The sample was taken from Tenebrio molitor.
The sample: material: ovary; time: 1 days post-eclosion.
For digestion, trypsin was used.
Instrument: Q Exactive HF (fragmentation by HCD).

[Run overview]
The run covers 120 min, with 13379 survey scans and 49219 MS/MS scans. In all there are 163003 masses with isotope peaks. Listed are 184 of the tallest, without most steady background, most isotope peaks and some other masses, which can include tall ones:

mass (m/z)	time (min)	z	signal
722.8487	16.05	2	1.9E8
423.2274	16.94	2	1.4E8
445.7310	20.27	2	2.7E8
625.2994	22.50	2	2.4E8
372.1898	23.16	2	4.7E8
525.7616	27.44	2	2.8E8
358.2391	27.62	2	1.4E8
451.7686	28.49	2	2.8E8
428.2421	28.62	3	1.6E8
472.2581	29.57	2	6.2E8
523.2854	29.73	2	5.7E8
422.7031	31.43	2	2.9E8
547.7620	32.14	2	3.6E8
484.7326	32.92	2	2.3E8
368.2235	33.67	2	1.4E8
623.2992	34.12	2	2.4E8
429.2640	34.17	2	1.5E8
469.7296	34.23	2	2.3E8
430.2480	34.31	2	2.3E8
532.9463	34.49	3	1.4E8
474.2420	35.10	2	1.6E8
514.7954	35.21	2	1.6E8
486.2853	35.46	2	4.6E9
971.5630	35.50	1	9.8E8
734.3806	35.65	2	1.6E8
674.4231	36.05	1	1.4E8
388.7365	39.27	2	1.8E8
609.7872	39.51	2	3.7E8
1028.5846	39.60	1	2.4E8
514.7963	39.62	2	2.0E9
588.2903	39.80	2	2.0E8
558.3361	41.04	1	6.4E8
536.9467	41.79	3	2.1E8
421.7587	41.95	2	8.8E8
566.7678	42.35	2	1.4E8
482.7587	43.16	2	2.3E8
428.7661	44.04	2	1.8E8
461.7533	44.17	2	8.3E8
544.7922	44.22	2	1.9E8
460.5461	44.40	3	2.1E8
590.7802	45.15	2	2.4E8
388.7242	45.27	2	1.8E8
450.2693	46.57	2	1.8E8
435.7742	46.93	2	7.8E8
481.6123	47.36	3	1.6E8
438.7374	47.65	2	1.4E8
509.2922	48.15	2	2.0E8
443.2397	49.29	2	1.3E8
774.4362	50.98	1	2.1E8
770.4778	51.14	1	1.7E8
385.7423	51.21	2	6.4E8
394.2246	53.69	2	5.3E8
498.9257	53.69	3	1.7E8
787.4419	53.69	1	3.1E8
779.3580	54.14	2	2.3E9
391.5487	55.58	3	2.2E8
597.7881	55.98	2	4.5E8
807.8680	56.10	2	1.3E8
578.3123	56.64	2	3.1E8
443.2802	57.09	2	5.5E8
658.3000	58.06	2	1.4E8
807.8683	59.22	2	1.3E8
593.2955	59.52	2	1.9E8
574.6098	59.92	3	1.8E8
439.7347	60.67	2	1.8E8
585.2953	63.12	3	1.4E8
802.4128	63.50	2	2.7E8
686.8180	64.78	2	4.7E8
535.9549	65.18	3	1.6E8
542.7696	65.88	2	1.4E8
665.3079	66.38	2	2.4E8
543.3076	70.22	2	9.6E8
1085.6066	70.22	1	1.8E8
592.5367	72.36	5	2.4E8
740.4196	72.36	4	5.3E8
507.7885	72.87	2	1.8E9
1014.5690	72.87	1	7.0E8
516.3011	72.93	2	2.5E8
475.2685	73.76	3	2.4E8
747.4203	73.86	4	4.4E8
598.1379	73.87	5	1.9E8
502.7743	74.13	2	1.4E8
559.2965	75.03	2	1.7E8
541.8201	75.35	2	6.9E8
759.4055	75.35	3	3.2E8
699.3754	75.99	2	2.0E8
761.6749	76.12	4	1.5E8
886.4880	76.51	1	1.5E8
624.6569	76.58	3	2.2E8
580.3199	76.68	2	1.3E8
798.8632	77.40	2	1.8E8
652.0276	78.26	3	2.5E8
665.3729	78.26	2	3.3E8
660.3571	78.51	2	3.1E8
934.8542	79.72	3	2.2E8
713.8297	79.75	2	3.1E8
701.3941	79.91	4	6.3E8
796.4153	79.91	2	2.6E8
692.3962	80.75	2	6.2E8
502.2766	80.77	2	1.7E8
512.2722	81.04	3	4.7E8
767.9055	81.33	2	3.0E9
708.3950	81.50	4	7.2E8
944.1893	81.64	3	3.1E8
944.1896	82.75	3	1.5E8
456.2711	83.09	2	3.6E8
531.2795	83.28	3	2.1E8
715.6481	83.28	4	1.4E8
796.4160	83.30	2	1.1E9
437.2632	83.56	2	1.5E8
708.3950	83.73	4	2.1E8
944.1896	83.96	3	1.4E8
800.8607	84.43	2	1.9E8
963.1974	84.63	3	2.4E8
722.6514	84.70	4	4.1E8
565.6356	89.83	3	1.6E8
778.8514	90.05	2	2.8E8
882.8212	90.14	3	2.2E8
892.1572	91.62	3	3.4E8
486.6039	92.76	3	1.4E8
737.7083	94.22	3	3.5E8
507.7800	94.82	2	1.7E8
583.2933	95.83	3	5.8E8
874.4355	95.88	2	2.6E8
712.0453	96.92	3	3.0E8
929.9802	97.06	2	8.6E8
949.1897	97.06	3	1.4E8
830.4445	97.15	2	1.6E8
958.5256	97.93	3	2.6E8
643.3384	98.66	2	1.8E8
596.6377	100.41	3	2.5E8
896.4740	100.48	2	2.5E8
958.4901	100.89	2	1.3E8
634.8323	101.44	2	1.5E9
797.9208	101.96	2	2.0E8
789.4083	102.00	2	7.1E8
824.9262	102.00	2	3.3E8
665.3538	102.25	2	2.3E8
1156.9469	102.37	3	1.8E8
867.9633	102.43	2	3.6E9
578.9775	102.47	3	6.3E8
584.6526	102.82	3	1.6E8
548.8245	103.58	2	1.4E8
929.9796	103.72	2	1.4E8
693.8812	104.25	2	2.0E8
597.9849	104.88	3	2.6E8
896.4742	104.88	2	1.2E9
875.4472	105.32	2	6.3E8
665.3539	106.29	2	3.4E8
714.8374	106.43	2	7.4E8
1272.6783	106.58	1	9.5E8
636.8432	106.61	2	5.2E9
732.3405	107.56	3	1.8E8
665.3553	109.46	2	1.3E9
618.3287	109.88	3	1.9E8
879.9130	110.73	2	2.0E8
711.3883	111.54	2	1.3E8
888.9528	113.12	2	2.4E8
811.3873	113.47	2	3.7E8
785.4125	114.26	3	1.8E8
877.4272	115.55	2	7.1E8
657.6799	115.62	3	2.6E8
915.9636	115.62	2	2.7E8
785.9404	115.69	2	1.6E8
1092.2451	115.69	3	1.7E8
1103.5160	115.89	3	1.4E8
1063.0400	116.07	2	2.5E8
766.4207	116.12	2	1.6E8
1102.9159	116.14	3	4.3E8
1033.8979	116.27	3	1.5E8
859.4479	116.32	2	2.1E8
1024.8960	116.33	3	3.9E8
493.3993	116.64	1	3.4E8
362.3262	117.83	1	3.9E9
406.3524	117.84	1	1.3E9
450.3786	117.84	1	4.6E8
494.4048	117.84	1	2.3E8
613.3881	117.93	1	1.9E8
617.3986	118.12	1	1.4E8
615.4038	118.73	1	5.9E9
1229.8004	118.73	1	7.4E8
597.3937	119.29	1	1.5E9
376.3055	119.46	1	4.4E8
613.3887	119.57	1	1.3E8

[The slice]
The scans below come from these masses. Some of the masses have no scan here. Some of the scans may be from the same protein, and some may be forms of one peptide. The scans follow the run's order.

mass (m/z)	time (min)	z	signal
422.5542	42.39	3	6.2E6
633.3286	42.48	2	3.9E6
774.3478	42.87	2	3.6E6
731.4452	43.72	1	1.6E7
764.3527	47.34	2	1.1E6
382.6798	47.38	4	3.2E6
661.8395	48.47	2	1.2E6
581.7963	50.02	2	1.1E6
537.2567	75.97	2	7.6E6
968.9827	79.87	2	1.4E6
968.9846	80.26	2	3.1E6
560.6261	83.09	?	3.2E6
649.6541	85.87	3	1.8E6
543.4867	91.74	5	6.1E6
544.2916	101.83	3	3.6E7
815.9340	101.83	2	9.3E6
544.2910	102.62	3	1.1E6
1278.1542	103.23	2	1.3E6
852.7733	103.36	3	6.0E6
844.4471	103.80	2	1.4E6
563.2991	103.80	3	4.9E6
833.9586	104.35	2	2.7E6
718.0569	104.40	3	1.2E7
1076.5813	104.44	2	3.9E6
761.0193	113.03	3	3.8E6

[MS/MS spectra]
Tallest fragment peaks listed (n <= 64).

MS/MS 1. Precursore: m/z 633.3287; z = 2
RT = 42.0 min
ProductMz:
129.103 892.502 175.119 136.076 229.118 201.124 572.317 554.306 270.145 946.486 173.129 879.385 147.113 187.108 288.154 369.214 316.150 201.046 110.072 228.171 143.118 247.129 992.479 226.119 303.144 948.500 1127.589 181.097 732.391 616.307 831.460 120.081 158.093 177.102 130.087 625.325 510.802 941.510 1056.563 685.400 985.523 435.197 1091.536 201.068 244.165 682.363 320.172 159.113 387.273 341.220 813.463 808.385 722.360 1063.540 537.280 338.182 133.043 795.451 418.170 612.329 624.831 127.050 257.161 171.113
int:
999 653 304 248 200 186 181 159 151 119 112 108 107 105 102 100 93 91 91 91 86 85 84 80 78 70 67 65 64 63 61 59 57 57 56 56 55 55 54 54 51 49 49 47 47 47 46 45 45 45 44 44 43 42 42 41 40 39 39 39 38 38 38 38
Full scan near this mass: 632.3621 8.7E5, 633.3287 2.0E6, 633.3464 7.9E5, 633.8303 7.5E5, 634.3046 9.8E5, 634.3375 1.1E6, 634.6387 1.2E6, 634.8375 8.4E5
Peak annotations: 175.119 -> y1 +R; 387.273 -> y3 +LV; 732.391 -> y6 +SEE; 831.460 -> y7 +V; 946.486 -> y8 +D; 320.172 -> b2 +YR; 435.197 -> b3 +D; 879.385 -> b7; 992.479 -> b8 +L; 1091.536 -> b9 +V; 158.093 -> y1-NH3; 257.161 -> y2-NH3; 303.144 -> b2-NH3; 418.170 -> b3-NH3; 1063.540 -> a9; 316.150 -> int(VSE); 136.076 -> Y immonium
Best candidate: YRDVSEELVR
How sure: 99%
Protein: SEA domain-containing protein (GEV33_010996, A0A8J6H4Q5)

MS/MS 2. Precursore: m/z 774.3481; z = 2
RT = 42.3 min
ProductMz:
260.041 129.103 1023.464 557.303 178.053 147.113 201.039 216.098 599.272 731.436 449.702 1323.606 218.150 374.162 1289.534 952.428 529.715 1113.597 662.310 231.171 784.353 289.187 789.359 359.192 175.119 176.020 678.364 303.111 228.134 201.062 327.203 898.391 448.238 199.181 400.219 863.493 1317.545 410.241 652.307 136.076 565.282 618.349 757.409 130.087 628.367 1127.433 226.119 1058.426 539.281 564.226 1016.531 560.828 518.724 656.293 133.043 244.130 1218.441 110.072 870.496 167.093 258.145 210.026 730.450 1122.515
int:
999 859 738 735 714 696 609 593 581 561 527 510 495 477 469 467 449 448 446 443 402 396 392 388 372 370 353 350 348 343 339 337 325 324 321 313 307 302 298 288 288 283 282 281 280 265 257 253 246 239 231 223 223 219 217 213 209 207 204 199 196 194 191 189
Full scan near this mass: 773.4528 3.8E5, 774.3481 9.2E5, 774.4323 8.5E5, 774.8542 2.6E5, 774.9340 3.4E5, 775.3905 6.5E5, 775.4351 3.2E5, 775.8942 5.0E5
Peak annotations: 231.171 -> y2 +LV; 374.162 -> b3 +RGC(cam); 599.272 -> b5 +PQ; 656.293 -> b6 +G; 784.353 -> b7 +Q; 898.391 -> b8 +N; 449.702 -> b8 2+; 1058.426 -> b9 +C(cam); 529.715 -> b9 2+; 133.043 -> C(cam) immonium
Best candidate: RGC(cam)PQGQNC(cam)C(cam)VLV
How sure: 99%
Protein: Small ribosomal subunit protein eS6 (GEV33_009959, A0A8J6HDN0)

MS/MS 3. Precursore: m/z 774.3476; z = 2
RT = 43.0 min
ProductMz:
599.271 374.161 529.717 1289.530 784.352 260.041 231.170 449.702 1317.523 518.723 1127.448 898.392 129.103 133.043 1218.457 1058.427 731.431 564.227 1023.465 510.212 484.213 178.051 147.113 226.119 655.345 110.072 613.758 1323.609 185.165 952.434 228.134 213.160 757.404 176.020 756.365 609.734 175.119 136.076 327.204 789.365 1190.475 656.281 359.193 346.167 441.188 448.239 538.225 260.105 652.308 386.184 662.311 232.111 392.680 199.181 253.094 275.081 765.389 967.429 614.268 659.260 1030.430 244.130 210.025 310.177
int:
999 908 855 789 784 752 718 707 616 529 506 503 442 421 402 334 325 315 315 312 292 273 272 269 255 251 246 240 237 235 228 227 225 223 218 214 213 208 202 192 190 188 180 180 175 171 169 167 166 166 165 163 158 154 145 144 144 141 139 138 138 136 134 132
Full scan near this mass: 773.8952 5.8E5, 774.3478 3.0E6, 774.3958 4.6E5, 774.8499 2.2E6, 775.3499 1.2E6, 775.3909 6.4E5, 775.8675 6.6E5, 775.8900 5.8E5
Same precursor as scan 2. The peaks in common include that scan's b3, b5, b7, b8, b8 2+, b9, b9 2+ and y2.
Peak annotations: 231.170 -> y2 +LV; 374.161 -> b3 +RGC(cam); 599.271 -> b5 +PQ; 784.352 -> b7 +GQ; 392.680 -> b7 2+; 898.392 -> b8 +N; 449.702 -> b8 2+; 1058.427 -> b9 +C(cam); 529.717 -> b9 2+; 1218.457 -> b10 +C(cam); 609.734 -> b10 2+; 1317.523 -> b11 +V; 659.260 -> b11 2+; 213.160 -> y2-H2O; 441.188 -> b8-NH3 2+; 346.167 -> a3; 1030.430 -> a9; 1289.530 -> a11; 133.043 -> C(cam) immonium
Best candidate: RGC(cam)PQGQNC(cam)C(cam)VLV
How sure: 99%
Protein: Small ribosomal subunit protein eS6 (GEV33_009959, A0A8J6HDN0)

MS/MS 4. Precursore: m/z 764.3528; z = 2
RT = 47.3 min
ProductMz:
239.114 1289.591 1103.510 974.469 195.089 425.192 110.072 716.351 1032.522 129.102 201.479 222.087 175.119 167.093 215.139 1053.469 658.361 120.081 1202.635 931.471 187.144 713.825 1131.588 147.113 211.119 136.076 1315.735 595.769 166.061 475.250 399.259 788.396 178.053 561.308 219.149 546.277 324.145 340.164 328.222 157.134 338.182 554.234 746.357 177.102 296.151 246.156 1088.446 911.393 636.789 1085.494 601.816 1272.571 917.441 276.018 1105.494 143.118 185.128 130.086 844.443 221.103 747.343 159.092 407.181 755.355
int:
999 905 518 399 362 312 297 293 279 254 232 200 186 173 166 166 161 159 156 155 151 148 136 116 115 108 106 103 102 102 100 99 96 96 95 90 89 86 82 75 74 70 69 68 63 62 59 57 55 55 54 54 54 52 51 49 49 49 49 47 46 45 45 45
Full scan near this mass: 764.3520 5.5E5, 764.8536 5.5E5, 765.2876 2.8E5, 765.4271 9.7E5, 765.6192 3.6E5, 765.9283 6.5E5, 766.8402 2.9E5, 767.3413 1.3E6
Peak annotations: 175.119 -> y1 +R; 338.182 -> y2 +Y; 546.277 -> y4 +AH; 788.396 -> y6 +EL; 917.441 -> y7 +E; 974.469 -> y8 +G; 1103.510 -> y9 +E; 1289.591 -> y10 +W; 713.825 -> y11 2+ +H; 239.114 -> b2 +TH; 425.192 -> b3 +W; 554.234 -> b4 +E; 1053.469 -> b9; 595.769 -> b10 2+ +H; 1085.494 -> y9-H2O; 1272.571 -> y10-NH3; 636.789 -> y10-NH3 2+; 221.103 -> b2-H2O; 407.181 -> b3-H2O; 211.119 -> a2; 755.355 -> prec-H2O 2+; 157.134 -> int(LA-CO); 185.128 -> int(LA); 296.151 -> int(HW-CO); 324.145 -> int(HW); 110.072 -> H immonium; 136.076 -> Y immonium; 159.092 -> W immonium
Best candidate: THWEGEELAHYR
How sure: 99%
Protein: NADP-dependent oxidoreductase domain-containing protein (GEV33_001304, A0A8J6HWM9)

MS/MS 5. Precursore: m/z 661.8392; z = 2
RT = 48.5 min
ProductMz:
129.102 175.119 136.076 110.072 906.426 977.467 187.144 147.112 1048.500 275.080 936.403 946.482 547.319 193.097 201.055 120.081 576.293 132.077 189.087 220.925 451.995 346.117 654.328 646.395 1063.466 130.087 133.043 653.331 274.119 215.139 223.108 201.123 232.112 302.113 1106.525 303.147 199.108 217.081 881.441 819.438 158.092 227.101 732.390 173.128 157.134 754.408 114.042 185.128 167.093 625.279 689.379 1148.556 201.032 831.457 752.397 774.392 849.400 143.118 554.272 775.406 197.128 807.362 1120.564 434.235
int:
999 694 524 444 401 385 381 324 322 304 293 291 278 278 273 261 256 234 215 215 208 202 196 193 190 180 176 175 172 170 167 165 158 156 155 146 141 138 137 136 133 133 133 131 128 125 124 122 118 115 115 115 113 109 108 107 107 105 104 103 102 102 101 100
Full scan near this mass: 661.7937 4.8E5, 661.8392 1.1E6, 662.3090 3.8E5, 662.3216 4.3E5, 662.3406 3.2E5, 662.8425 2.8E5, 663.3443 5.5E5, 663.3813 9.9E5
Peak annotations: 175.119 -> y1 +R; 732.390 -> y6; 831.457 -> y7 +V; 946.482 -> y8 +D; 807.362 -> b6; 936.403 -> b7 +E; 1148.556 -> b9 +LV; 158.092 -> y1-NH3; 193.097 -> a1; 1120.564 -> a9; 136.076 -> Y immonium
Best candidate: (cam)-YRDVSEELVR
How sure: 35%
Also possible: YRD(cam)VSEELVR, 10%
The site of the modification is ambiguous.
Protein: SEA domain-containing protein (GEV33_010996, A0A8J6H4Q5), if the peptide is right

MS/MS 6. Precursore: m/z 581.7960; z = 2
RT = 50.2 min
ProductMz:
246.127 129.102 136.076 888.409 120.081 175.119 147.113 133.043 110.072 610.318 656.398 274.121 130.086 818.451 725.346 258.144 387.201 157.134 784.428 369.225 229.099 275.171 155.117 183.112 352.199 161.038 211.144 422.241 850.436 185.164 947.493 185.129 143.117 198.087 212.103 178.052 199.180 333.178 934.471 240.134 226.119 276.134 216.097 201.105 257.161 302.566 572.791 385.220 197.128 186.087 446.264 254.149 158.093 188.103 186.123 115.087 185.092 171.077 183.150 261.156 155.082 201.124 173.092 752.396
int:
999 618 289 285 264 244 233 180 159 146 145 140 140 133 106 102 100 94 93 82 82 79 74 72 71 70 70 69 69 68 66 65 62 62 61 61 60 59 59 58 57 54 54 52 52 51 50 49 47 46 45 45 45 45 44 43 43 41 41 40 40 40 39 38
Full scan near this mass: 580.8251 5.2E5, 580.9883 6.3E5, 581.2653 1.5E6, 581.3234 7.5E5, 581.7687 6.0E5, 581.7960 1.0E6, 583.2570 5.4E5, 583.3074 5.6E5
Peak annotations: 175.119 -> y1 +R; 387.201 -> y3 +PD; 784.428 -> y7; 947.493 -> y8 +Y; 216.097 -> b2 +NT; 158.093 -> y1-NH3; 198.087 -> b2-H2O; 188.103 -> a2; 572.791 -> prec-H2O 2+; 136.076 -> Y immonium
Best candidate: NTYGQLVPDR
How sure: 60%
Protein: Alpha-galactosidase (GEV33_010163, A0A8J6HDD8), if the peptide is right
Probable second peptide in the scan: C(cam)IYDSTFQK, 2+, precursor 581.27. Ions: 147.113 -> y1; 274.121 -> b2; 275.171 -> y2; 422.241 -> y3; 610.318 -> y5; 725.346 -> y6; 888.409 -> y7

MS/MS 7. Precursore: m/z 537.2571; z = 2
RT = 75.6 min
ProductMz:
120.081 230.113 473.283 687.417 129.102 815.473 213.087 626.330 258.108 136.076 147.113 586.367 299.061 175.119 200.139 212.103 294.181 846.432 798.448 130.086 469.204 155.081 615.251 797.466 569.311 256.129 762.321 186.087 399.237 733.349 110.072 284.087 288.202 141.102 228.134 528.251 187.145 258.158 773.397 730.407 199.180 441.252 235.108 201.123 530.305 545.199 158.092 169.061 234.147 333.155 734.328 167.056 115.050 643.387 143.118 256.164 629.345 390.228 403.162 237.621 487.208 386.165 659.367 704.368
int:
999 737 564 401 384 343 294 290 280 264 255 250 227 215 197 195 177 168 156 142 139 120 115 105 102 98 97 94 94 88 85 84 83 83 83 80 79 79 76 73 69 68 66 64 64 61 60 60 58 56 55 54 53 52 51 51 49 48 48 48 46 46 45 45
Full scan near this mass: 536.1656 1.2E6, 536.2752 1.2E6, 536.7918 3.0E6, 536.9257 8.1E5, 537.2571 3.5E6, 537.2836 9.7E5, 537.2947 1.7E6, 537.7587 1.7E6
Peak annotations: 147.113 -> y1 +K; 294.181 -> y2 +F; 441.252 -> y3 +F; 569.311 -> y5 +GA; 626.330 -> y6 +G; 773.397 -> y7 +F; 186.087 -> b2 +QG; 129.102 -> y1-H2O; 130.086 -> y1-NH3; 169.061 -> b2-NH3; 284.087 -> b3-NH3; 545.199 -> b6-NH3; 615.251 -> b7-H2O; 762.321 -> b8-H2O; 158.092 -> a2; 528.251 -> prec-H2O 2+; 333.155 -> int(FGGA); 120.081 -> F immonium
Best candidate: QGDFGGAFFK
How sure: 99%
Protein: PLC-beta PH domain-containing protein (GEV33_011169, A0A8J6HCN0)

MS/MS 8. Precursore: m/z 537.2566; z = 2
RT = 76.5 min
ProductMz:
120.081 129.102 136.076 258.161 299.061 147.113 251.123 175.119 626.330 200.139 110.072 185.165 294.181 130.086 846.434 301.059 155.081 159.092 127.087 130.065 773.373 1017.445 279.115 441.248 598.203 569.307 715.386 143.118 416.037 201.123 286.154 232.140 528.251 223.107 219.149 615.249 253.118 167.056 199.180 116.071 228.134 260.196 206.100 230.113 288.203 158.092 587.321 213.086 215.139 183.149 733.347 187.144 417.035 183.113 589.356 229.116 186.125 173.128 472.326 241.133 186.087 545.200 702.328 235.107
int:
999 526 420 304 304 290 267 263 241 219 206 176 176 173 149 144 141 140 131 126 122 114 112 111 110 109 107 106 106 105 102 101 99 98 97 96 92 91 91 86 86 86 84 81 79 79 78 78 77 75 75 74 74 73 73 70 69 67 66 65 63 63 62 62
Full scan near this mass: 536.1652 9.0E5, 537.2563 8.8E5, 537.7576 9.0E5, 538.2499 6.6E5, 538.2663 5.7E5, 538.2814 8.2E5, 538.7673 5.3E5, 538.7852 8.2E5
The same precursor as scan 7. The peaks in common include scan 7's b2, y1, y2, y3, y5 and y6.
Peak annotations: 147.113 -> y1 +K; 294.181 -> y2 +F; 441.248 -> y3 +F; 569.307 -> y5 +GA; 626.330 -> y6 +G; 186.087 -> b2 +QG; 129.102 -> y1-H2O; 130.086 -> y1-NH3; 545.200 -> b6-NH3; 615.249 -> b7-H2O; 158.092 -> a2; 528.251 -> prec-H2O 2+; 120.081 -> F immonium
Best candidate: QGDFGGAFFK
How sure: 99%
Protein: PLC-beta PH domain-containing protein (GEV33_011169, A0A8J6HCN0)

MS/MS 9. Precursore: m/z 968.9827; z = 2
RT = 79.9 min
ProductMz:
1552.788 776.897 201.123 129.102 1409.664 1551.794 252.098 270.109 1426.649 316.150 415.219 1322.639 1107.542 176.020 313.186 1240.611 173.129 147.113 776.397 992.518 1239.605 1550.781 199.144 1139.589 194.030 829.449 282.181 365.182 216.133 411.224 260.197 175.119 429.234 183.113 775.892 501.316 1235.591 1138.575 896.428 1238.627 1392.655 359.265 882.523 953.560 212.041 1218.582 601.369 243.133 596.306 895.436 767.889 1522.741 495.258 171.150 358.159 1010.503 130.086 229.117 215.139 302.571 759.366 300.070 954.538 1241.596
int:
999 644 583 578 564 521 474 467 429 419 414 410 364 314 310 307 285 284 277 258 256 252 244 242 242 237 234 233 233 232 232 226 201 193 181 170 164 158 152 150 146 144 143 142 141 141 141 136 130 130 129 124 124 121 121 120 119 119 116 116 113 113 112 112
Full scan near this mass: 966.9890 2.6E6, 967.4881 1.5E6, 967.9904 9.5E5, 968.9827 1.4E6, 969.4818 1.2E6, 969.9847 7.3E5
Peak annotations: 147.113 -> y1 +K; 260.197 -> y2 +L; 359.265 -> y3 +V; 601.369 -> y5 +NQ; 829.449 -> y7 +NN; 992.518 -> y8 +Y; 1107.542 -> y9 +D; 1235.591 -> y10 +Q; 1322.639 -> y11 +S; 1409.664 -> y12 +S; 1522.741 -> y13 +L; 201.123 -> b2 +VT; 415.219 -> b4 +VD; 129.102 -> y1-H2O; 130.086 -> y1-NH3; 1218.582 -> y10-NH3; 183.113 -> b2-H2O; 282.181 -> b3-H2O; 173.129 -> a2; 316.150 -> int(TVD); 429.234 -> int(TVDL)
Best candidate: VTVDLSSQDYNNNQVLK
How sure: 99%
Protein: SEA domain-containing protein (GEV33_010996, A0A8J6H4Q5)

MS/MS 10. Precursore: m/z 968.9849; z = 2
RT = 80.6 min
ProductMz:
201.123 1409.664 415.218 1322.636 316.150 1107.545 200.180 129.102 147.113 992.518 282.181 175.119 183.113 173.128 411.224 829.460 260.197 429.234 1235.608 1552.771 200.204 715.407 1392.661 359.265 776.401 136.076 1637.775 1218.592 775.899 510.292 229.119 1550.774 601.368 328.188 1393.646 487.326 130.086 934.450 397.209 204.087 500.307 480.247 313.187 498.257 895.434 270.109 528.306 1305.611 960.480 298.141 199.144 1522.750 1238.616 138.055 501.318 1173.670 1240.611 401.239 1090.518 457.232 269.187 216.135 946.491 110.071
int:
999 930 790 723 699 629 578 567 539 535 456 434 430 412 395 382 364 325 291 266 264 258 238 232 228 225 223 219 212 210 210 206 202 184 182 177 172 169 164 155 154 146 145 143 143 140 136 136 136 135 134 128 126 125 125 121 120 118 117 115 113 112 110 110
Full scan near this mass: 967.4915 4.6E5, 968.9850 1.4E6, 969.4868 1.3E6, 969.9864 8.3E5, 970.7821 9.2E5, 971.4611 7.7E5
The same precursor as scan 9. Shared peaks include that scan's y5, y7, y8, y9, y10, y11, y12 and y13.
Peak annotations: 147.113 -> y1 +K; 260.197 -> y2 +L; 359.265 -> y3 +V; 487.326 -> y4 +Q; 601.368 -> y5 +N; 715.407 -> y6 +N; 829.460 -> y7 +N; 992.518 -> y8 +Y; 1107.545 -> y9 +D; 1235.608 -> y10 +Q; 1322.636 -> y11 +S; 1409.664 -> y12 +S; 1522.750 -> y13 +L; 1637.775 -> y14 +D; 201.123 -> b2 +VT; 415.218 -> b4 +VD; 528.306 -> b5 +L; 129.102 -> y1-H2O; 130.086 -> y1-NH3; 1218.592 -> y10-NH3; 1305.611 -> y11-NH3; 183.113 -> b2-H2O; 282.181 -> b3-H2O; 397.209 -> b4-H2O; 510.292 -> b5-H2O; 1090.518 -> b10-H2O; 173.128 -> a2; 500.307 -> a5; 960.480 -> prec-NH3 2+; 229.119 -> int(DL); 298.141 -> int(TVD-H2O); 316.150 -> int(TVD); 328.188 -> int(VDL); 429.234 -> int(TVDL); 136.076 -> Y immonium
Best candidate: VTVDLSSQDYNNNQVLK
How sure: 99%
Protein: SEA domain-containing protein (GEV33_010996, A0A8J6H4Q5)

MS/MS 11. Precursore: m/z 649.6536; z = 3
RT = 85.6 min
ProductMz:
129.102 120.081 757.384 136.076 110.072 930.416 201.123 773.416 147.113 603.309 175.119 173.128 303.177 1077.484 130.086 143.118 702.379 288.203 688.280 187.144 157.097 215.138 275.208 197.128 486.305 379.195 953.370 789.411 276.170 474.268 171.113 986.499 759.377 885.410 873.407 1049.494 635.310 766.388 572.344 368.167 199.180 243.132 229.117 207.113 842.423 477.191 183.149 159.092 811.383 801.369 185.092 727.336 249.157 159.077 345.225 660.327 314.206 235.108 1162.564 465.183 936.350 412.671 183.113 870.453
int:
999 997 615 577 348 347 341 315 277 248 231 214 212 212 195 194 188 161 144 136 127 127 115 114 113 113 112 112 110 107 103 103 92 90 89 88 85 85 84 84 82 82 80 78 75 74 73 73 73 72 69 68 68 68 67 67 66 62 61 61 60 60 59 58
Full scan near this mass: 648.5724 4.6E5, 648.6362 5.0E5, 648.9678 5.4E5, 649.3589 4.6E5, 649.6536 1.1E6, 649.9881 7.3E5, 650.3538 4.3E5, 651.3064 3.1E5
Peak annotations: 175.119 -> y1 +R; 303.177 -> y2 +Q; 660.327 -> y5 +LED; 757.384 -> y6 +P; 379.195 -> y6 2+; 759.377 -> y12 2+; 801.369 -> b7; 930.416 -> b8 +E; 1077.484 -> b9 +F; 635.310 -> b11-H2O 2+; 1049.494 -> a9; 120.081 -> F immonium
Best candidate: REGSEEIEFIPLEDQR
How sure: 99%
Protein: PLC-beta PH domain-containing protein (GEV33_011169, A0A8J6HCN0)

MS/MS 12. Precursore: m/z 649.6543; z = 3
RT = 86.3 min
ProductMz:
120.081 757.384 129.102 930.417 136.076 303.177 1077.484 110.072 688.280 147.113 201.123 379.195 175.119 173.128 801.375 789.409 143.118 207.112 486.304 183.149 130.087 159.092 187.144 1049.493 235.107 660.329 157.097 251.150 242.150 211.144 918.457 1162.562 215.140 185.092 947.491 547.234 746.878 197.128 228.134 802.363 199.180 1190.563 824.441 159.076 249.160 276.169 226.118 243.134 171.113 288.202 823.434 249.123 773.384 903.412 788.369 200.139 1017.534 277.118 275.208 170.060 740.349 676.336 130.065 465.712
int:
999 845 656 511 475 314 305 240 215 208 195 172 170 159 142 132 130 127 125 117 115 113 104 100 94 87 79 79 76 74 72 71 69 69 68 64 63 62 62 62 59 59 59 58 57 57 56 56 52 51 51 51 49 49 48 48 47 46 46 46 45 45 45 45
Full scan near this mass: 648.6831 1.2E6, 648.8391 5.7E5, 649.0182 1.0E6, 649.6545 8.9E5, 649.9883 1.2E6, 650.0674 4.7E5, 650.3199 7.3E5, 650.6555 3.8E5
The same precursor as scan 11. Recurring here: scan 11's b7, b8, b9, y1, y2, y5, y6 and y6 2+.
Peak annotations: 175.119 -> y1 +R; 303.177 -> y2 +Q; 660.329 -> y5 +LED; 757.384 -> y6 +P; 379.195 -> y6 2+; 1017.534 -> y8 +FI; 801.375 -> b7; 930.417 -> b8 +E; 465.712 -> b8 2+; 1077.484 -> b9 +F; 1190.563 -> b10 +I; 773.384 -> a7; 1049.493 -> a9; 183.149 -> int(IP-CO); 211.144 -> int(IP); 215.140 -> int(EI-CO); 243.134 -> int(EI); 249.123 -> int(EF-CO); 277.118 -> int(EF); 120.081 -> F immonium
Best candidate: REGSEEIEFIPLEDQR
How sure: 99%
Protein: PLC-beta PH domain-containing protein (GEV33_011169, A0A8J6HCN0)

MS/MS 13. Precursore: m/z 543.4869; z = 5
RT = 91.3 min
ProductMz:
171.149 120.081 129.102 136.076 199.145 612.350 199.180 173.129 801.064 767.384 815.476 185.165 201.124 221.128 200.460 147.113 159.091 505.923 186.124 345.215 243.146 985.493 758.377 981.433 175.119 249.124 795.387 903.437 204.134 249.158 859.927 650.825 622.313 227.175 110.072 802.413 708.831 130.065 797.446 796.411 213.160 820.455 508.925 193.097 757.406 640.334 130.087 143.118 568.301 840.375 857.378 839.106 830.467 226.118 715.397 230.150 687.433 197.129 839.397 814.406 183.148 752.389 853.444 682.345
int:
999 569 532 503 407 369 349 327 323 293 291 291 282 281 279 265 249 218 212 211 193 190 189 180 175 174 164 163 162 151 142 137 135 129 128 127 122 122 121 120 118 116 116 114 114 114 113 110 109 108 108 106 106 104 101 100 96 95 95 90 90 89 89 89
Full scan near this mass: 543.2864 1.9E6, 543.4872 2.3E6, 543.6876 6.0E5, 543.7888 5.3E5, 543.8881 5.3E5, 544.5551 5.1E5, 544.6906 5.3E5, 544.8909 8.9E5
Peak annotations: no assignments
Best candidate: unknown

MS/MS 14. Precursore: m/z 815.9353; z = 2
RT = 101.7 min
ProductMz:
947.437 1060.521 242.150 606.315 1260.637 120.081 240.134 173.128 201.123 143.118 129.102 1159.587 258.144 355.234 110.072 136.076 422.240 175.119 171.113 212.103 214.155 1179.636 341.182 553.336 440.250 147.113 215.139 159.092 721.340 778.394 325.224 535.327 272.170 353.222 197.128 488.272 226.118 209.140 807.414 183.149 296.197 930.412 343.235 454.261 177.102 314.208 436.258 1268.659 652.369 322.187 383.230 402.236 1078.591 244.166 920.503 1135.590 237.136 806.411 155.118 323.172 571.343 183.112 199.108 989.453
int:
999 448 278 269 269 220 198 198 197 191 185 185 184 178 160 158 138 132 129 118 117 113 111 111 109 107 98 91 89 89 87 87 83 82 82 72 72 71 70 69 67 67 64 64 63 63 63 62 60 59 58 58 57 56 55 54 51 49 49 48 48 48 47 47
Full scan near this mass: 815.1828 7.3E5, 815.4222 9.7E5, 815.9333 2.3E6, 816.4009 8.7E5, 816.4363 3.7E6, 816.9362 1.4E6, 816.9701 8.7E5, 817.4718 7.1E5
Peak annotations: 175.119 -> y1 +R; 322.187 -> y2 +F; 606.315 -> y4 +FH; 721.340 -> y5 +D; 947.437 -> y7 +PE; 1060.521 -> y8 +L; 1159.587 -> y9 +V; 1260.637 -> y10 +T; 171.113 -> b2 +LG; 258.144 -> b3 +S; 571.343 -> b6 +ITV; 930.412 -> y7-NH3; 240.134 -> b3-H2O; 353.222 -> b4-H2O; 553.336 -> b6-H2O; 143.118 -> a2; 807.414 -> prec-NH3 2+; 173.128 -> int(SI-CO); 183.112 -> int(SI-H2O); 197.128 -> int(IT-H2O); 201.123 -> int(SI); 215.139 -> int(IT); 296.197 -> int(ITV-H2O); 314.208 -> int(ITV); 110.072 -> H immonium; 120.081 -> F immonium
Best candidate: LGSITVLPEDFHFR
How sure: 99%
Protein: SEA domain-containing protein (GEV33_010996, A0A8J6H4Q5)

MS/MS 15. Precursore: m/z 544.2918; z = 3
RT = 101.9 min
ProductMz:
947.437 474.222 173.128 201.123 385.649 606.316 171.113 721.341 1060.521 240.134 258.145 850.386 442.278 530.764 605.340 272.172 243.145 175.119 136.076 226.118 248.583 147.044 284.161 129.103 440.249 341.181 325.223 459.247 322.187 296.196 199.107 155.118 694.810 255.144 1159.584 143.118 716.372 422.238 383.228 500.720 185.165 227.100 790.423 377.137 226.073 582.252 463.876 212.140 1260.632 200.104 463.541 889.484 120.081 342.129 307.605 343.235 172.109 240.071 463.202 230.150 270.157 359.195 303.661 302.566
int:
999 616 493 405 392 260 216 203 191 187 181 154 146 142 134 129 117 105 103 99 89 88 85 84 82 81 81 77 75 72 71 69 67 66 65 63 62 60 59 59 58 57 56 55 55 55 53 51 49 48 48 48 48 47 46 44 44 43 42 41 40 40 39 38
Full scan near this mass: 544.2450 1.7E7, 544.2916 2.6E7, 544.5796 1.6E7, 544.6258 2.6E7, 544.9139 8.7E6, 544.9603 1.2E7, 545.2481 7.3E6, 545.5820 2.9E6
Same neutral mass as scan 14, in a different charge state and at about the same time. Shared peaks include scan 14's y1, y2, y4, y5, y7, y8, y9 and y10.
Peak annotations: 175.119 -> y1 +R; 322.187 -> y2 +F; 459.247 -> y3 +H; 606.316 -> y4 +F; 303.661 -> y4 2+; 721.341 -> y5 +D; 850.386 -> y6 +E; 947.437 -> y7 +P; 474.222 -> y7 2+; 1060.521 -> y8 +L; 530.764 -> y8 2+; 1159.584 -> y9 +V; 1260.632 -> y10 +T; 171.113 -> b2 +LG; 258.145 -> b3 +S; 240.134 -> b3-H2O; 143.118 -> a2; 230.150 -> a3; 173.128 -> int(SI-CO); 201.123 -> int(SI); 342.129 -> int(PED); 359.195 -> int(GSIT); 120.081 -> F immonium
Best candidate: LGSITVLPEDFHFR
How sure: 99%
Protein: SEA domain-containing protein (GEV33_010996, A0A8J6H4Q5)

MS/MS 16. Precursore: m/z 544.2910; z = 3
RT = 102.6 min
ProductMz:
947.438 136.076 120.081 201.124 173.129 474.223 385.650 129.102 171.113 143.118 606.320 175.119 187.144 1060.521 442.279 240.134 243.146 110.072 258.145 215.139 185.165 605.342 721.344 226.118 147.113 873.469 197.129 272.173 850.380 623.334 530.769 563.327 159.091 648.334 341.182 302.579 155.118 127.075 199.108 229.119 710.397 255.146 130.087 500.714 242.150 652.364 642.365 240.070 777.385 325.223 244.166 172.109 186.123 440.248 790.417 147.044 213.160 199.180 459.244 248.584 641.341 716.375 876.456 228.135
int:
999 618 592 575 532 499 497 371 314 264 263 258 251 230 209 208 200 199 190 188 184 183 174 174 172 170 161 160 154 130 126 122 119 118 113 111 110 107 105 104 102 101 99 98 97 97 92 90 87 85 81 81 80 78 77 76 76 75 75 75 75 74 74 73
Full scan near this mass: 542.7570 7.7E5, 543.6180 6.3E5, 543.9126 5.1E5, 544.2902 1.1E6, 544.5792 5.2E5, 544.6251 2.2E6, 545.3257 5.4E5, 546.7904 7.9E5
Same precursor as scan 15. Shared peaks include that scan's y3, y4, y5, y6, y7, y7 2+, y8 and y8 2+.
Peak annotations: 175.119 -> y1 +R; 459.244 -> y3 +HF; 606.320 -> y4 +F; 721.344 -> y5 +D; 850.380 -> y6 +E; 947.438 -> y7 +P; 474.223 -> y7 2+; 1060.521 -> y8 +L; 530.769 -> y8 2+; 171.113 -> b2 +LG; 258.145 -> b3 +S; 240.134 -> b3-H2O; 143.118 -> a2; 110.072 -> H immonium; 120.081 -> F immonium
Best candidate: LGSITVLPEDFHFR
How sure: 99%
Protein: SEA domain-containing protein (GEV33_010996, A0A8J6H4Q5)

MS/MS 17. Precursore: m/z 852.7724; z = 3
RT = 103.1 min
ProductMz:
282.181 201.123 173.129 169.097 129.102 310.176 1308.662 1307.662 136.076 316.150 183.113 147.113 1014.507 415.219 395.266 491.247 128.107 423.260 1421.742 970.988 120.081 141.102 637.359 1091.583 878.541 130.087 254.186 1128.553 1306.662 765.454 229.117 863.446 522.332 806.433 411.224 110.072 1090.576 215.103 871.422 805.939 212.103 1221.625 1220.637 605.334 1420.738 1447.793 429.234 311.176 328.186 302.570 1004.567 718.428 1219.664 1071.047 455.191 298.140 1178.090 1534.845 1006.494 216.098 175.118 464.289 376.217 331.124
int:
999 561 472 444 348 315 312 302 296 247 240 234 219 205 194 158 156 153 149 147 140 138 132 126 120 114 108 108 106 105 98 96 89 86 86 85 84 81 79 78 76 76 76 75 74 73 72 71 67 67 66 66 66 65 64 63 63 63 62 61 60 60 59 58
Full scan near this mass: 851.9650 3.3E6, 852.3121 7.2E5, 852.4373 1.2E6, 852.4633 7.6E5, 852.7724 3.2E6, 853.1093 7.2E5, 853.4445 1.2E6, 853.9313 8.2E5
Peak annotations: 147.113 -> y1 +K; 310.176 -> y2 +Y; 423.260 -> y3 +L; 522.332 -> y4 +V; 637.359 -> y5 +D; 765.454 -> y6 +K; 878.541 -> y7 +L; 1447.793 -> y12; 805.939 -> y13 2+ +Y; 863.446 -> y14 2+ +D; 970.988 -> y16 2+ +SQ; 1014.507 -> y17 2+ +S; 1071.047 -> y18 2+ +L; 1128.553 -> y19 2+ +D; 1178.090 -> y20 2+ +V; 201.123 -> b2 +VT; 415.219 -> b4 +VD; 129.102 -> y1-H2O; 130.087 -> y1-NH3; 183.113 -> b2-H2O; 282.181 -> b3-H2O; 173.129 -> a2; 215.103 -> int(VD); 216.098 -> int(SQ); 229.117 -> int(DL); 298.140 -> int(TVD-H2O); 316.150 -> int(TVD); 328.186 -> int(VDL); 331.124 -> int(SQD); 429.234 -> int(TVDL); 491.247 -> int(DVLY); 136.076 -> Y immonium
Best candidate: VTVDLSSQDYNNNQVLKDVLYK selected as M+1
How sure: 99%
Protein: SEA domain-containing protein (GEV33_010996, A0A8J6H4Q5)

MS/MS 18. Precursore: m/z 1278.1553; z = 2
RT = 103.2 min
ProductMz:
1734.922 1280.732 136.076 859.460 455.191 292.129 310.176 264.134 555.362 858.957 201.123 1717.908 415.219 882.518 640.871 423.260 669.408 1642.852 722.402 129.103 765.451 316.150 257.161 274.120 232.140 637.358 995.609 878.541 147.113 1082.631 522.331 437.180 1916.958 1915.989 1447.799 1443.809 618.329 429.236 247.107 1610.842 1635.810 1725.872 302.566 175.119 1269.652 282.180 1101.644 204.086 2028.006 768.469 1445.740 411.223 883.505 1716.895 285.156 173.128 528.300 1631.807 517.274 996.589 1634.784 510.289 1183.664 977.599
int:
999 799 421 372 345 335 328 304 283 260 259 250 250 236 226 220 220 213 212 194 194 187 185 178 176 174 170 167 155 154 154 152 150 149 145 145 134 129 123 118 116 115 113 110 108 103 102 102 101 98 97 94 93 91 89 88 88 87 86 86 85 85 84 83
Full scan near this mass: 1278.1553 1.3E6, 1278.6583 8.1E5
Against scan 10, the neutral mass is about 618.34 Da heavier. Recurring here: scan 10's b2, b4, b5 and y1. Shifted by that mass: scan 10's y2 to 878.541 (y7 here), y3 to 977.599 (y8 here), y7 to 1447.799 (y12 here), y8 to 1610.842 (y13 here), y9 to 1725.872 (y14 here).
Peak annotations: 147.113 -> y1 +K; 310.176 -> y2 +Y; 423.260 -> y3 +L; 522.331 -> y4 +V; 637.358 -> y5 +D; 765.451 -> y6 +K; 878.541 -> y7 +L; 977.599 -> y8 +V; 1447.799 -> y12; 1610.842 -> y13 +Y; 1725.872 -> y14 +D; 2028.006 -> y17 +SSQ; 201.123 -> b2 +VT; 415.219 -> b4 +VD; 528.300 -> b5 +L; 129.103 -> y1-H2O; 282.180 -> b3-H2O; 510.289 -> b5-H2O; 173.128 -> a2; 1269.652 -> prec-NH3 2+; 316.150 -> int(TVD); 429.236 -> int(TVDL); 136.076 -> Y immonium
Best candidate: VTVDLSSQDYNNNQVLKDVLYK
How sure: 99%
Protein: SEA domain-containing protein (GEV33_010996, A0A8J6H4Q5)

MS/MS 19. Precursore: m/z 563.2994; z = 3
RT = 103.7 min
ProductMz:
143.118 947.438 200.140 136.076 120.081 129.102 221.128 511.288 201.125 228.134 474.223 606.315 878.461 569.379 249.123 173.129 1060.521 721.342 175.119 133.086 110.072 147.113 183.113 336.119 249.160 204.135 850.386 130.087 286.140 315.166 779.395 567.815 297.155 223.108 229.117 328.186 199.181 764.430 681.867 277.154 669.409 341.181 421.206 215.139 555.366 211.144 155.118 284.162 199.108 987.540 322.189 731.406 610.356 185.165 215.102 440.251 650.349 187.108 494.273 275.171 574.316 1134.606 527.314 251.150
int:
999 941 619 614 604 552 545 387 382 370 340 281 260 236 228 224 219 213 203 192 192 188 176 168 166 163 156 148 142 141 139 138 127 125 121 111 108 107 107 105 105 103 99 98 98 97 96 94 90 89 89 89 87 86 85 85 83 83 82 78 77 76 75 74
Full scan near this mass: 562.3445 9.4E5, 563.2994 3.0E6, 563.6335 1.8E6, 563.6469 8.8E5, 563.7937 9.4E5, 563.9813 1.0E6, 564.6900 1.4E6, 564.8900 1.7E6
Relative to scan 14, the neutral mass is about 57.02 Da heavier. The peaks in common include that scan's y1, y2, y4, y5, y7 and y8. Shifted by that mass: scan 14's b2 to 228.134, b3 to 315.166.
Peak annotations: 175.119 -> y1 +R; 322.189 -> y2 +F; 606.315 -> y4 +FH; 721.342 -> y5 +D; 850.386 -> y6 +E; 947.438 -> y7 +P; 474.223 -> y7 2+; 1060.521 -> y8 +L; 228.134 -> b2 +(cam)-LG; 315.166 -> b3 +S; 297.155 -> b3-H2O; 511.288 -> b5-H2O; 610.356 -> b6-H2O; 143.118 -> a1; 200.140 -> a2; 173.129 -> int(SI-CO); 183.113 -> int(SI-H2O); 201.125 -> int(SI); 211.144 -> int(LP); 215.139 -> int(IT); 110.072 -> H immonium; 120.081 -> F immonium
Best candidate: (cam)-LGSITVLPEDFHFR
How sure: 70%
Protein: SEA domain-containing protein (GEV33_010996, A0A8J6H4Q5), if the peptide is right

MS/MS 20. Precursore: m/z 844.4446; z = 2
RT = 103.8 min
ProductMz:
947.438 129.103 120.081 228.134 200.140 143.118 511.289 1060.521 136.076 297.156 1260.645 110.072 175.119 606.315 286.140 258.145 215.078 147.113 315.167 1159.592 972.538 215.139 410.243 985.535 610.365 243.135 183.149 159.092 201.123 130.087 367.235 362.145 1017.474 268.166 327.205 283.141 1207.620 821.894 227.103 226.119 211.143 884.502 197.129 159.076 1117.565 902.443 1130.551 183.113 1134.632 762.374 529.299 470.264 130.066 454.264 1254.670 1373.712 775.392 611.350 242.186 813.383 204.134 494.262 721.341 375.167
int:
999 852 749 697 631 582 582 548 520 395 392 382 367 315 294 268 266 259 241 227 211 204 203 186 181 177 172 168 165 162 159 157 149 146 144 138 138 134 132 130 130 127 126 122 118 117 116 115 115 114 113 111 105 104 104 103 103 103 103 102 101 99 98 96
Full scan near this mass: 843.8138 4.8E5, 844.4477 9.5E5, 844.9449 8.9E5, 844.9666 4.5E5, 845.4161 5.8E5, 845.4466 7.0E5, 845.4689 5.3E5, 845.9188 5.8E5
Against scan 14, this peptide measures about 57.02 Da heavier. The peaks in common include that scan's y1, y4, y5, y7, y8, y9 and y10. Shifted by that mass: scan 14's b2 to 228.134, b3 to 315.167.
Peak annotations: 175.119 -> y1 +R; 606.315 -> y4 +FHF; 721.341 -> y5 +D; 947.438 -> y7 +PE; 1060.521 -> y8 +L; 1159.592 -> y9 +V; 1260.645 -> y10 +T; 1373.712 -> y11 +I; 228.134 -> b2 +(cam)-LG; 315.167 -> b3 +S; 529.299 -> b5 +IT; 297.156 -> b3-H2O; 410.243 -> b4-H2O; 511.289 -> b5-H2O; 143.118 -> a1; 200.140 -> a2; 183.113 -> int(SI-H2O); 183.149 -> int(LP-CO); 197.129 -> int(IT-H2O); 201.123 -> int(SI); 211.143 -> int(LP); 215.139 -> int(IT); 227.103 -> int(PE); 258.145 -> int(GSI); 110.072 -> H immonium; 120.081 -> F immonium
Best candidate: (cam)-LGSITVLPEDFHFR
How sure: 70%
Protein: SEA domain-containing protein (GEV33_010996, A0A8J6H4Q5), if the peptide is right

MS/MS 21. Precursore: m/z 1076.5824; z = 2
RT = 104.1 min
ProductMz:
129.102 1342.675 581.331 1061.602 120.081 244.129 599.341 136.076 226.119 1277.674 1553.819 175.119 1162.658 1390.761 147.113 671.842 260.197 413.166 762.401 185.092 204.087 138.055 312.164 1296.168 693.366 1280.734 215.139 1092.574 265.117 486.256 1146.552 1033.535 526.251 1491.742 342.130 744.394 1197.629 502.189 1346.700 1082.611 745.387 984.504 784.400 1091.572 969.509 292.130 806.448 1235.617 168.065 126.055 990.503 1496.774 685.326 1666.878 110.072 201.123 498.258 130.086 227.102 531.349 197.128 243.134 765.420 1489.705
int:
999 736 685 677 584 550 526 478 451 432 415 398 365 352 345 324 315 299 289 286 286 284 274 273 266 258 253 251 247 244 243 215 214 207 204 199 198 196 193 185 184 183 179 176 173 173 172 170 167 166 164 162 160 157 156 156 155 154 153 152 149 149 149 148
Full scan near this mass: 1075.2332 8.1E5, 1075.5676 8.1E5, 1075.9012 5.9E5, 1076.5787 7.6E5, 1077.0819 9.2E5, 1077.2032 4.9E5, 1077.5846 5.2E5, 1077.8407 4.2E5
Peak annotations: 147.113 -> y1 +K; 260.197 -> y2 +I; 531.349 -> y5 +ATV; 1061.602 -> y10; 1162.658 -> y11 +T; 1277.674 -> y12 +D; 1390.761 -> y13 +L; 1553.819 -> y14 +Y; 243.134 -> b2 +EI; 486.256 -> b4 +DK; 599.341 -> b5 +L; 762.401 -> b6 +Y; 990.503 -> b8 +LD; 1091.572 -> b9 +T; 1346.700 -> b12 +PGT; 129.102 -> y1-H2O; 130.086 -> y1-NH3; 581.331 -> b5-H2O; 744.394 -> b6-H2O; 745.387 -> b6-NH3; 215.139 -> a2; 201.123 -> int(TV); 244.129 -> int(DK); 120.081 -> F immonium; 136.076 -> Y immonium
Best candidate: EIDKLYLDTPGTQFATVIK
How sure: 99%
Protein: SEA domain-containing protein (GEV33_010996, A0A8J6H4Q5)

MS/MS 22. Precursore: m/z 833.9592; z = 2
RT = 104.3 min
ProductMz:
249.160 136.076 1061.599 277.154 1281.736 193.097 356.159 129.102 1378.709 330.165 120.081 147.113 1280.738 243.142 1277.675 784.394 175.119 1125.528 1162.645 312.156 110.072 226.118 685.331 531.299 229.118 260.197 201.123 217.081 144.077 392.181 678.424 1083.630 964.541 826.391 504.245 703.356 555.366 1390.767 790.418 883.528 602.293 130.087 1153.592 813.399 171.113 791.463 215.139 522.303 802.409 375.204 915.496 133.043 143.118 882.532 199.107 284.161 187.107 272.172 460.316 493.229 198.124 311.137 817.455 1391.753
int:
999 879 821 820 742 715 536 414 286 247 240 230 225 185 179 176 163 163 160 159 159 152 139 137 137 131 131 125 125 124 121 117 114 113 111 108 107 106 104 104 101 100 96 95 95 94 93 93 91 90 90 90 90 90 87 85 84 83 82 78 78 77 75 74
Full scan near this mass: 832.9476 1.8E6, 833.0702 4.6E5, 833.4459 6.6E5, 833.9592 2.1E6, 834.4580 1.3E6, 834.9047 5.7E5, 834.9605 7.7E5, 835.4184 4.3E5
Compared with scan 21, the neutral mass is about 485.25 Da lighter. Shared peaks include that scan's y1, y2, y10, y11, y12 and y13. Shifted by that mass: scan 21's b6 to 277.154 (b2 here).
Peak annotations: 147.113 -> y1 +K; 260.197 -> y2 +I; 460.316 -> y4 +TV; 678.424 -> y6 +FA; 964.541 -> y9 +GTQ; 1061.599 -> y10 +P; 531.299 -> y10 2+; 1162.645 -> y11 +T; 1277.675 -> y12 +D; 1390.767 -> y13 +L; 277.154 -> b2 +LY; 703.356 -> b6; 129.102 -> y1-H2O; 130.087 -> y1-NH3; 522.303 -> y10-H2O 2+; 249.160 -> a2; 171.113 -> int(TP-CO); 199.107 -> int(TP); 201.123 -> int(TV); 217.081 -> int(DT); 229.118 -> int(LD); 312.156 -> int(LDT-H2O); 330.165 -> int(LDT); 392.181 -> int(YLD); 493.229 -> int(YLDT); 602.293 -> int(PGTQFA); 120.081 -> F immonium; 136.076 -> Y immonium
Best candidate: LYLDTPGTQFATVIK
How sure: 99%
Protein: SEA domain-containing protein (GEV33_010996, A0A8J6H4Q5)

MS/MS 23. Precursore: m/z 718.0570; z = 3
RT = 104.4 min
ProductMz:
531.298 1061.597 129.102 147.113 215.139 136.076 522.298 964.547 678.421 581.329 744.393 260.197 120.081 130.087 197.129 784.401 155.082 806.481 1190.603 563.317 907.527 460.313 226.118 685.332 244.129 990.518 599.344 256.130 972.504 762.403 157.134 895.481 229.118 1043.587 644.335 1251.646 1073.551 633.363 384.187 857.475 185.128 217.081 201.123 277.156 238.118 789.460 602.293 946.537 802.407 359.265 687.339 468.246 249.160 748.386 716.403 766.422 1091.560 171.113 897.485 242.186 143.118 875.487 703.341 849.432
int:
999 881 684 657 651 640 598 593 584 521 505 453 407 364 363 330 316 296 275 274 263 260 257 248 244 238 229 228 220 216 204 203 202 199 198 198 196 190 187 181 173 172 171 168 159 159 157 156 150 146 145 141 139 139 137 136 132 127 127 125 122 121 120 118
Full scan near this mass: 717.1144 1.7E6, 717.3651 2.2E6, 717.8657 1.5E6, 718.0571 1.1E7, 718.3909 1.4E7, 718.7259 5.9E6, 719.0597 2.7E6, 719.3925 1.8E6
Same neutral mass as scan 21, at another charge and at about the same time. Shared peaks include that scan's b5, b6, b8, b9, y1, y2 and y10.
Peak annotations: 147.113 -> y1 +K; 260.197 -> y2 +I; 359.265 -> y3 +V; 460.313 -> y4 +T; 678.421 -> y6 +FA; 806.481 -> y7 +Q; 907.527 -> y8 +T; 964.547 -> y9 +G; 1061.597 -> y10 +P; 531.298 -> y10 2+; 599.344 -> b5; 762.403 -> b6 +Y; 875.487 -> b7 +L; 990.518 -> b8 +D; 1091.560 -> b9 +T; 129.102 -> y1-H2O; 130.087 -> y1-NH3; 242.186 -> y2-H2O; 789.460 -> y7-NH3; 946.537 -> y9-H2O; 1043.587 -> y10-H2O; 522.298 -> y10-H2O 2+; 468.246 -> b4-H2O; 581.329 -> b5-H2O; 744.393 -> b6-H2O; 857.475 -> b7-H2O; 972.504 -> b8-H2O; 1073.551 -> b9-H2O; 802.407 -> b14-H2O 2+; 215.139 -> a2; 155.082 -> int(PG); 201.123 -> int(TV); 217.081 -> int(DT); 229.118 -> int(ID); 238.118 -> int(TPG-H2O); 244.129 -> int(DK); 249.160 -> int(LY-CO); 256.130 -> int(TPG); 277.156 -> int(LY); 384.187 -> int(PGTQ); 602.293 -> int(PGTQFA); 120.081 -> F immonium; 136.076 -> Y immonium
Best candidate: EIDKLYLDTPGTQFATVIK
How sure: 99%
Protein: SEA domain-containing protein (GEV33_010996, A0A8J6H4Q5)

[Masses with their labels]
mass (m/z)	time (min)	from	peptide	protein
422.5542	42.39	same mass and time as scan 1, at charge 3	YRDVSEELVR	SEA domain-containing protein (A0A8J6H4Q5)
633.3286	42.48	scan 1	YRDVSEELVR	SEA domain-containing protein (A0A8J6H4Q5)
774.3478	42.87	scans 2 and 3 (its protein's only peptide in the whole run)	RGC(cam)PQGQNC(cam)C(cam)VLV	Small ribosomal subunit protein eS6 (A0A8J6HDN0) (rests on one peptide)
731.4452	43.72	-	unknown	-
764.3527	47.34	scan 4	THWEGEELAHYR	NADP-dependent oxidoreductase domain-containing protein (A0A8J6HWM9)
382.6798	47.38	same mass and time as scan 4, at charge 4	THWEGEELAHYR	NADP-dependent oxidoreductase domain-containing protein (A0A8J6HWM9)
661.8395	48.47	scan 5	(cam)-YRDVSEELVR (only a guess)	SEA domain-containing protein (A0A8J6H4Q5), if the peptide is right
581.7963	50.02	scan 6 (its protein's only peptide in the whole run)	NTYGQLVPDR (uncertain)	Alpha-galactosidase (A0A8J6HDD8), if the peptide is right (rests on one peptide)
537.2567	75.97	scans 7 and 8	QGDFGGAFFK	PLC-beta PH domain-containing protein (A0A8J6HCN0)
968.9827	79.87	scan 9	VTVDLSSQDYNNNQVLK	SEA domain-containing protein (A0A8J6H4Q5)
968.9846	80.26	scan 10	VTVDLSSQDYNNNQVLK	SEA domain-containing protein (A0A8J6H4Q5)
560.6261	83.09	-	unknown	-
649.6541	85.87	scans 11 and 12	REGSEEIEFIPLEDQR	PLC-beta PH domain-containing protein (A0A8J6HCN0)
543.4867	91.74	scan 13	unknown	-
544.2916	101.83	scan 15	LGSITVLPEDFHFR	SEA domain-containing protein (A0A8J6H4Q5)
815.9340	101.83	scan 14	LGSITVLPEDFHFR	SEA domain-containing protein (A0A8J6H4Q5)
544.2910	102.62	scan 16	LGSITVLPEDFHFR	SEA domain-containing protein (A0A8J6H4Q5)
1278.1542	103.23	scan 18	VTVDLSSQDYNNNQVLKDVLYK	SEA domain-containing protein (A0A8J6H4Q5)
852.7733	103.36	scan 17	VTVDLSSQDYNNNQVLKDVLYK selected as M+1	SEA domain-containing protein (A0A8J6H4Q5)
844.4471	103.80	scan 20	(cam)-LGSITVLPEDFHFR (uncertain)	SEA domain-containing protein (A0A8J6H4Q5), if the peptide is right
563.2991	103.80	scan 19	(cam)-LGSITVLPEDFHFR (uncertain)	SEA domain-containing protein (A0A8J6H4Q5), if the peptide is right
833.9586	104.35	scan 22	LYLDTPGTQFATVIK	SEA domain-containing protein (A0A8J6H4Q5)
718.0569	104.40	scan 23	EIDKLYLDTPGTQFATVIK	SEA domain-containing protein (A0A8J6H4Q5)
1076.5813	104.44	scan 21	EIDKLYLDTPGTQFATVIK	SEA domain-containing protein (A0A8J6H4Q5)
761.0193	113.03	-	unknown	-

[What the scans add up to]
- Scans 1, 9, 10, 14, 15, 16, 17, 18, 21, 22 and 23: 6 peptides of SEA domain-containing protein (GEV33_010996, A0A8J6H4Q5). These scans cover residues 444-472, 485-506 and 514-527 of its 533 residues. Scans 5, 19 and 20 may belong here too.
- Scans 7, 8, 11 and 12: 2 peptides of PLC-beta PH domain-containing protein (GEV33_011169, A0A8J6HCN0). These scans cover residues 24-39 and 132-141 of its 1002 residues.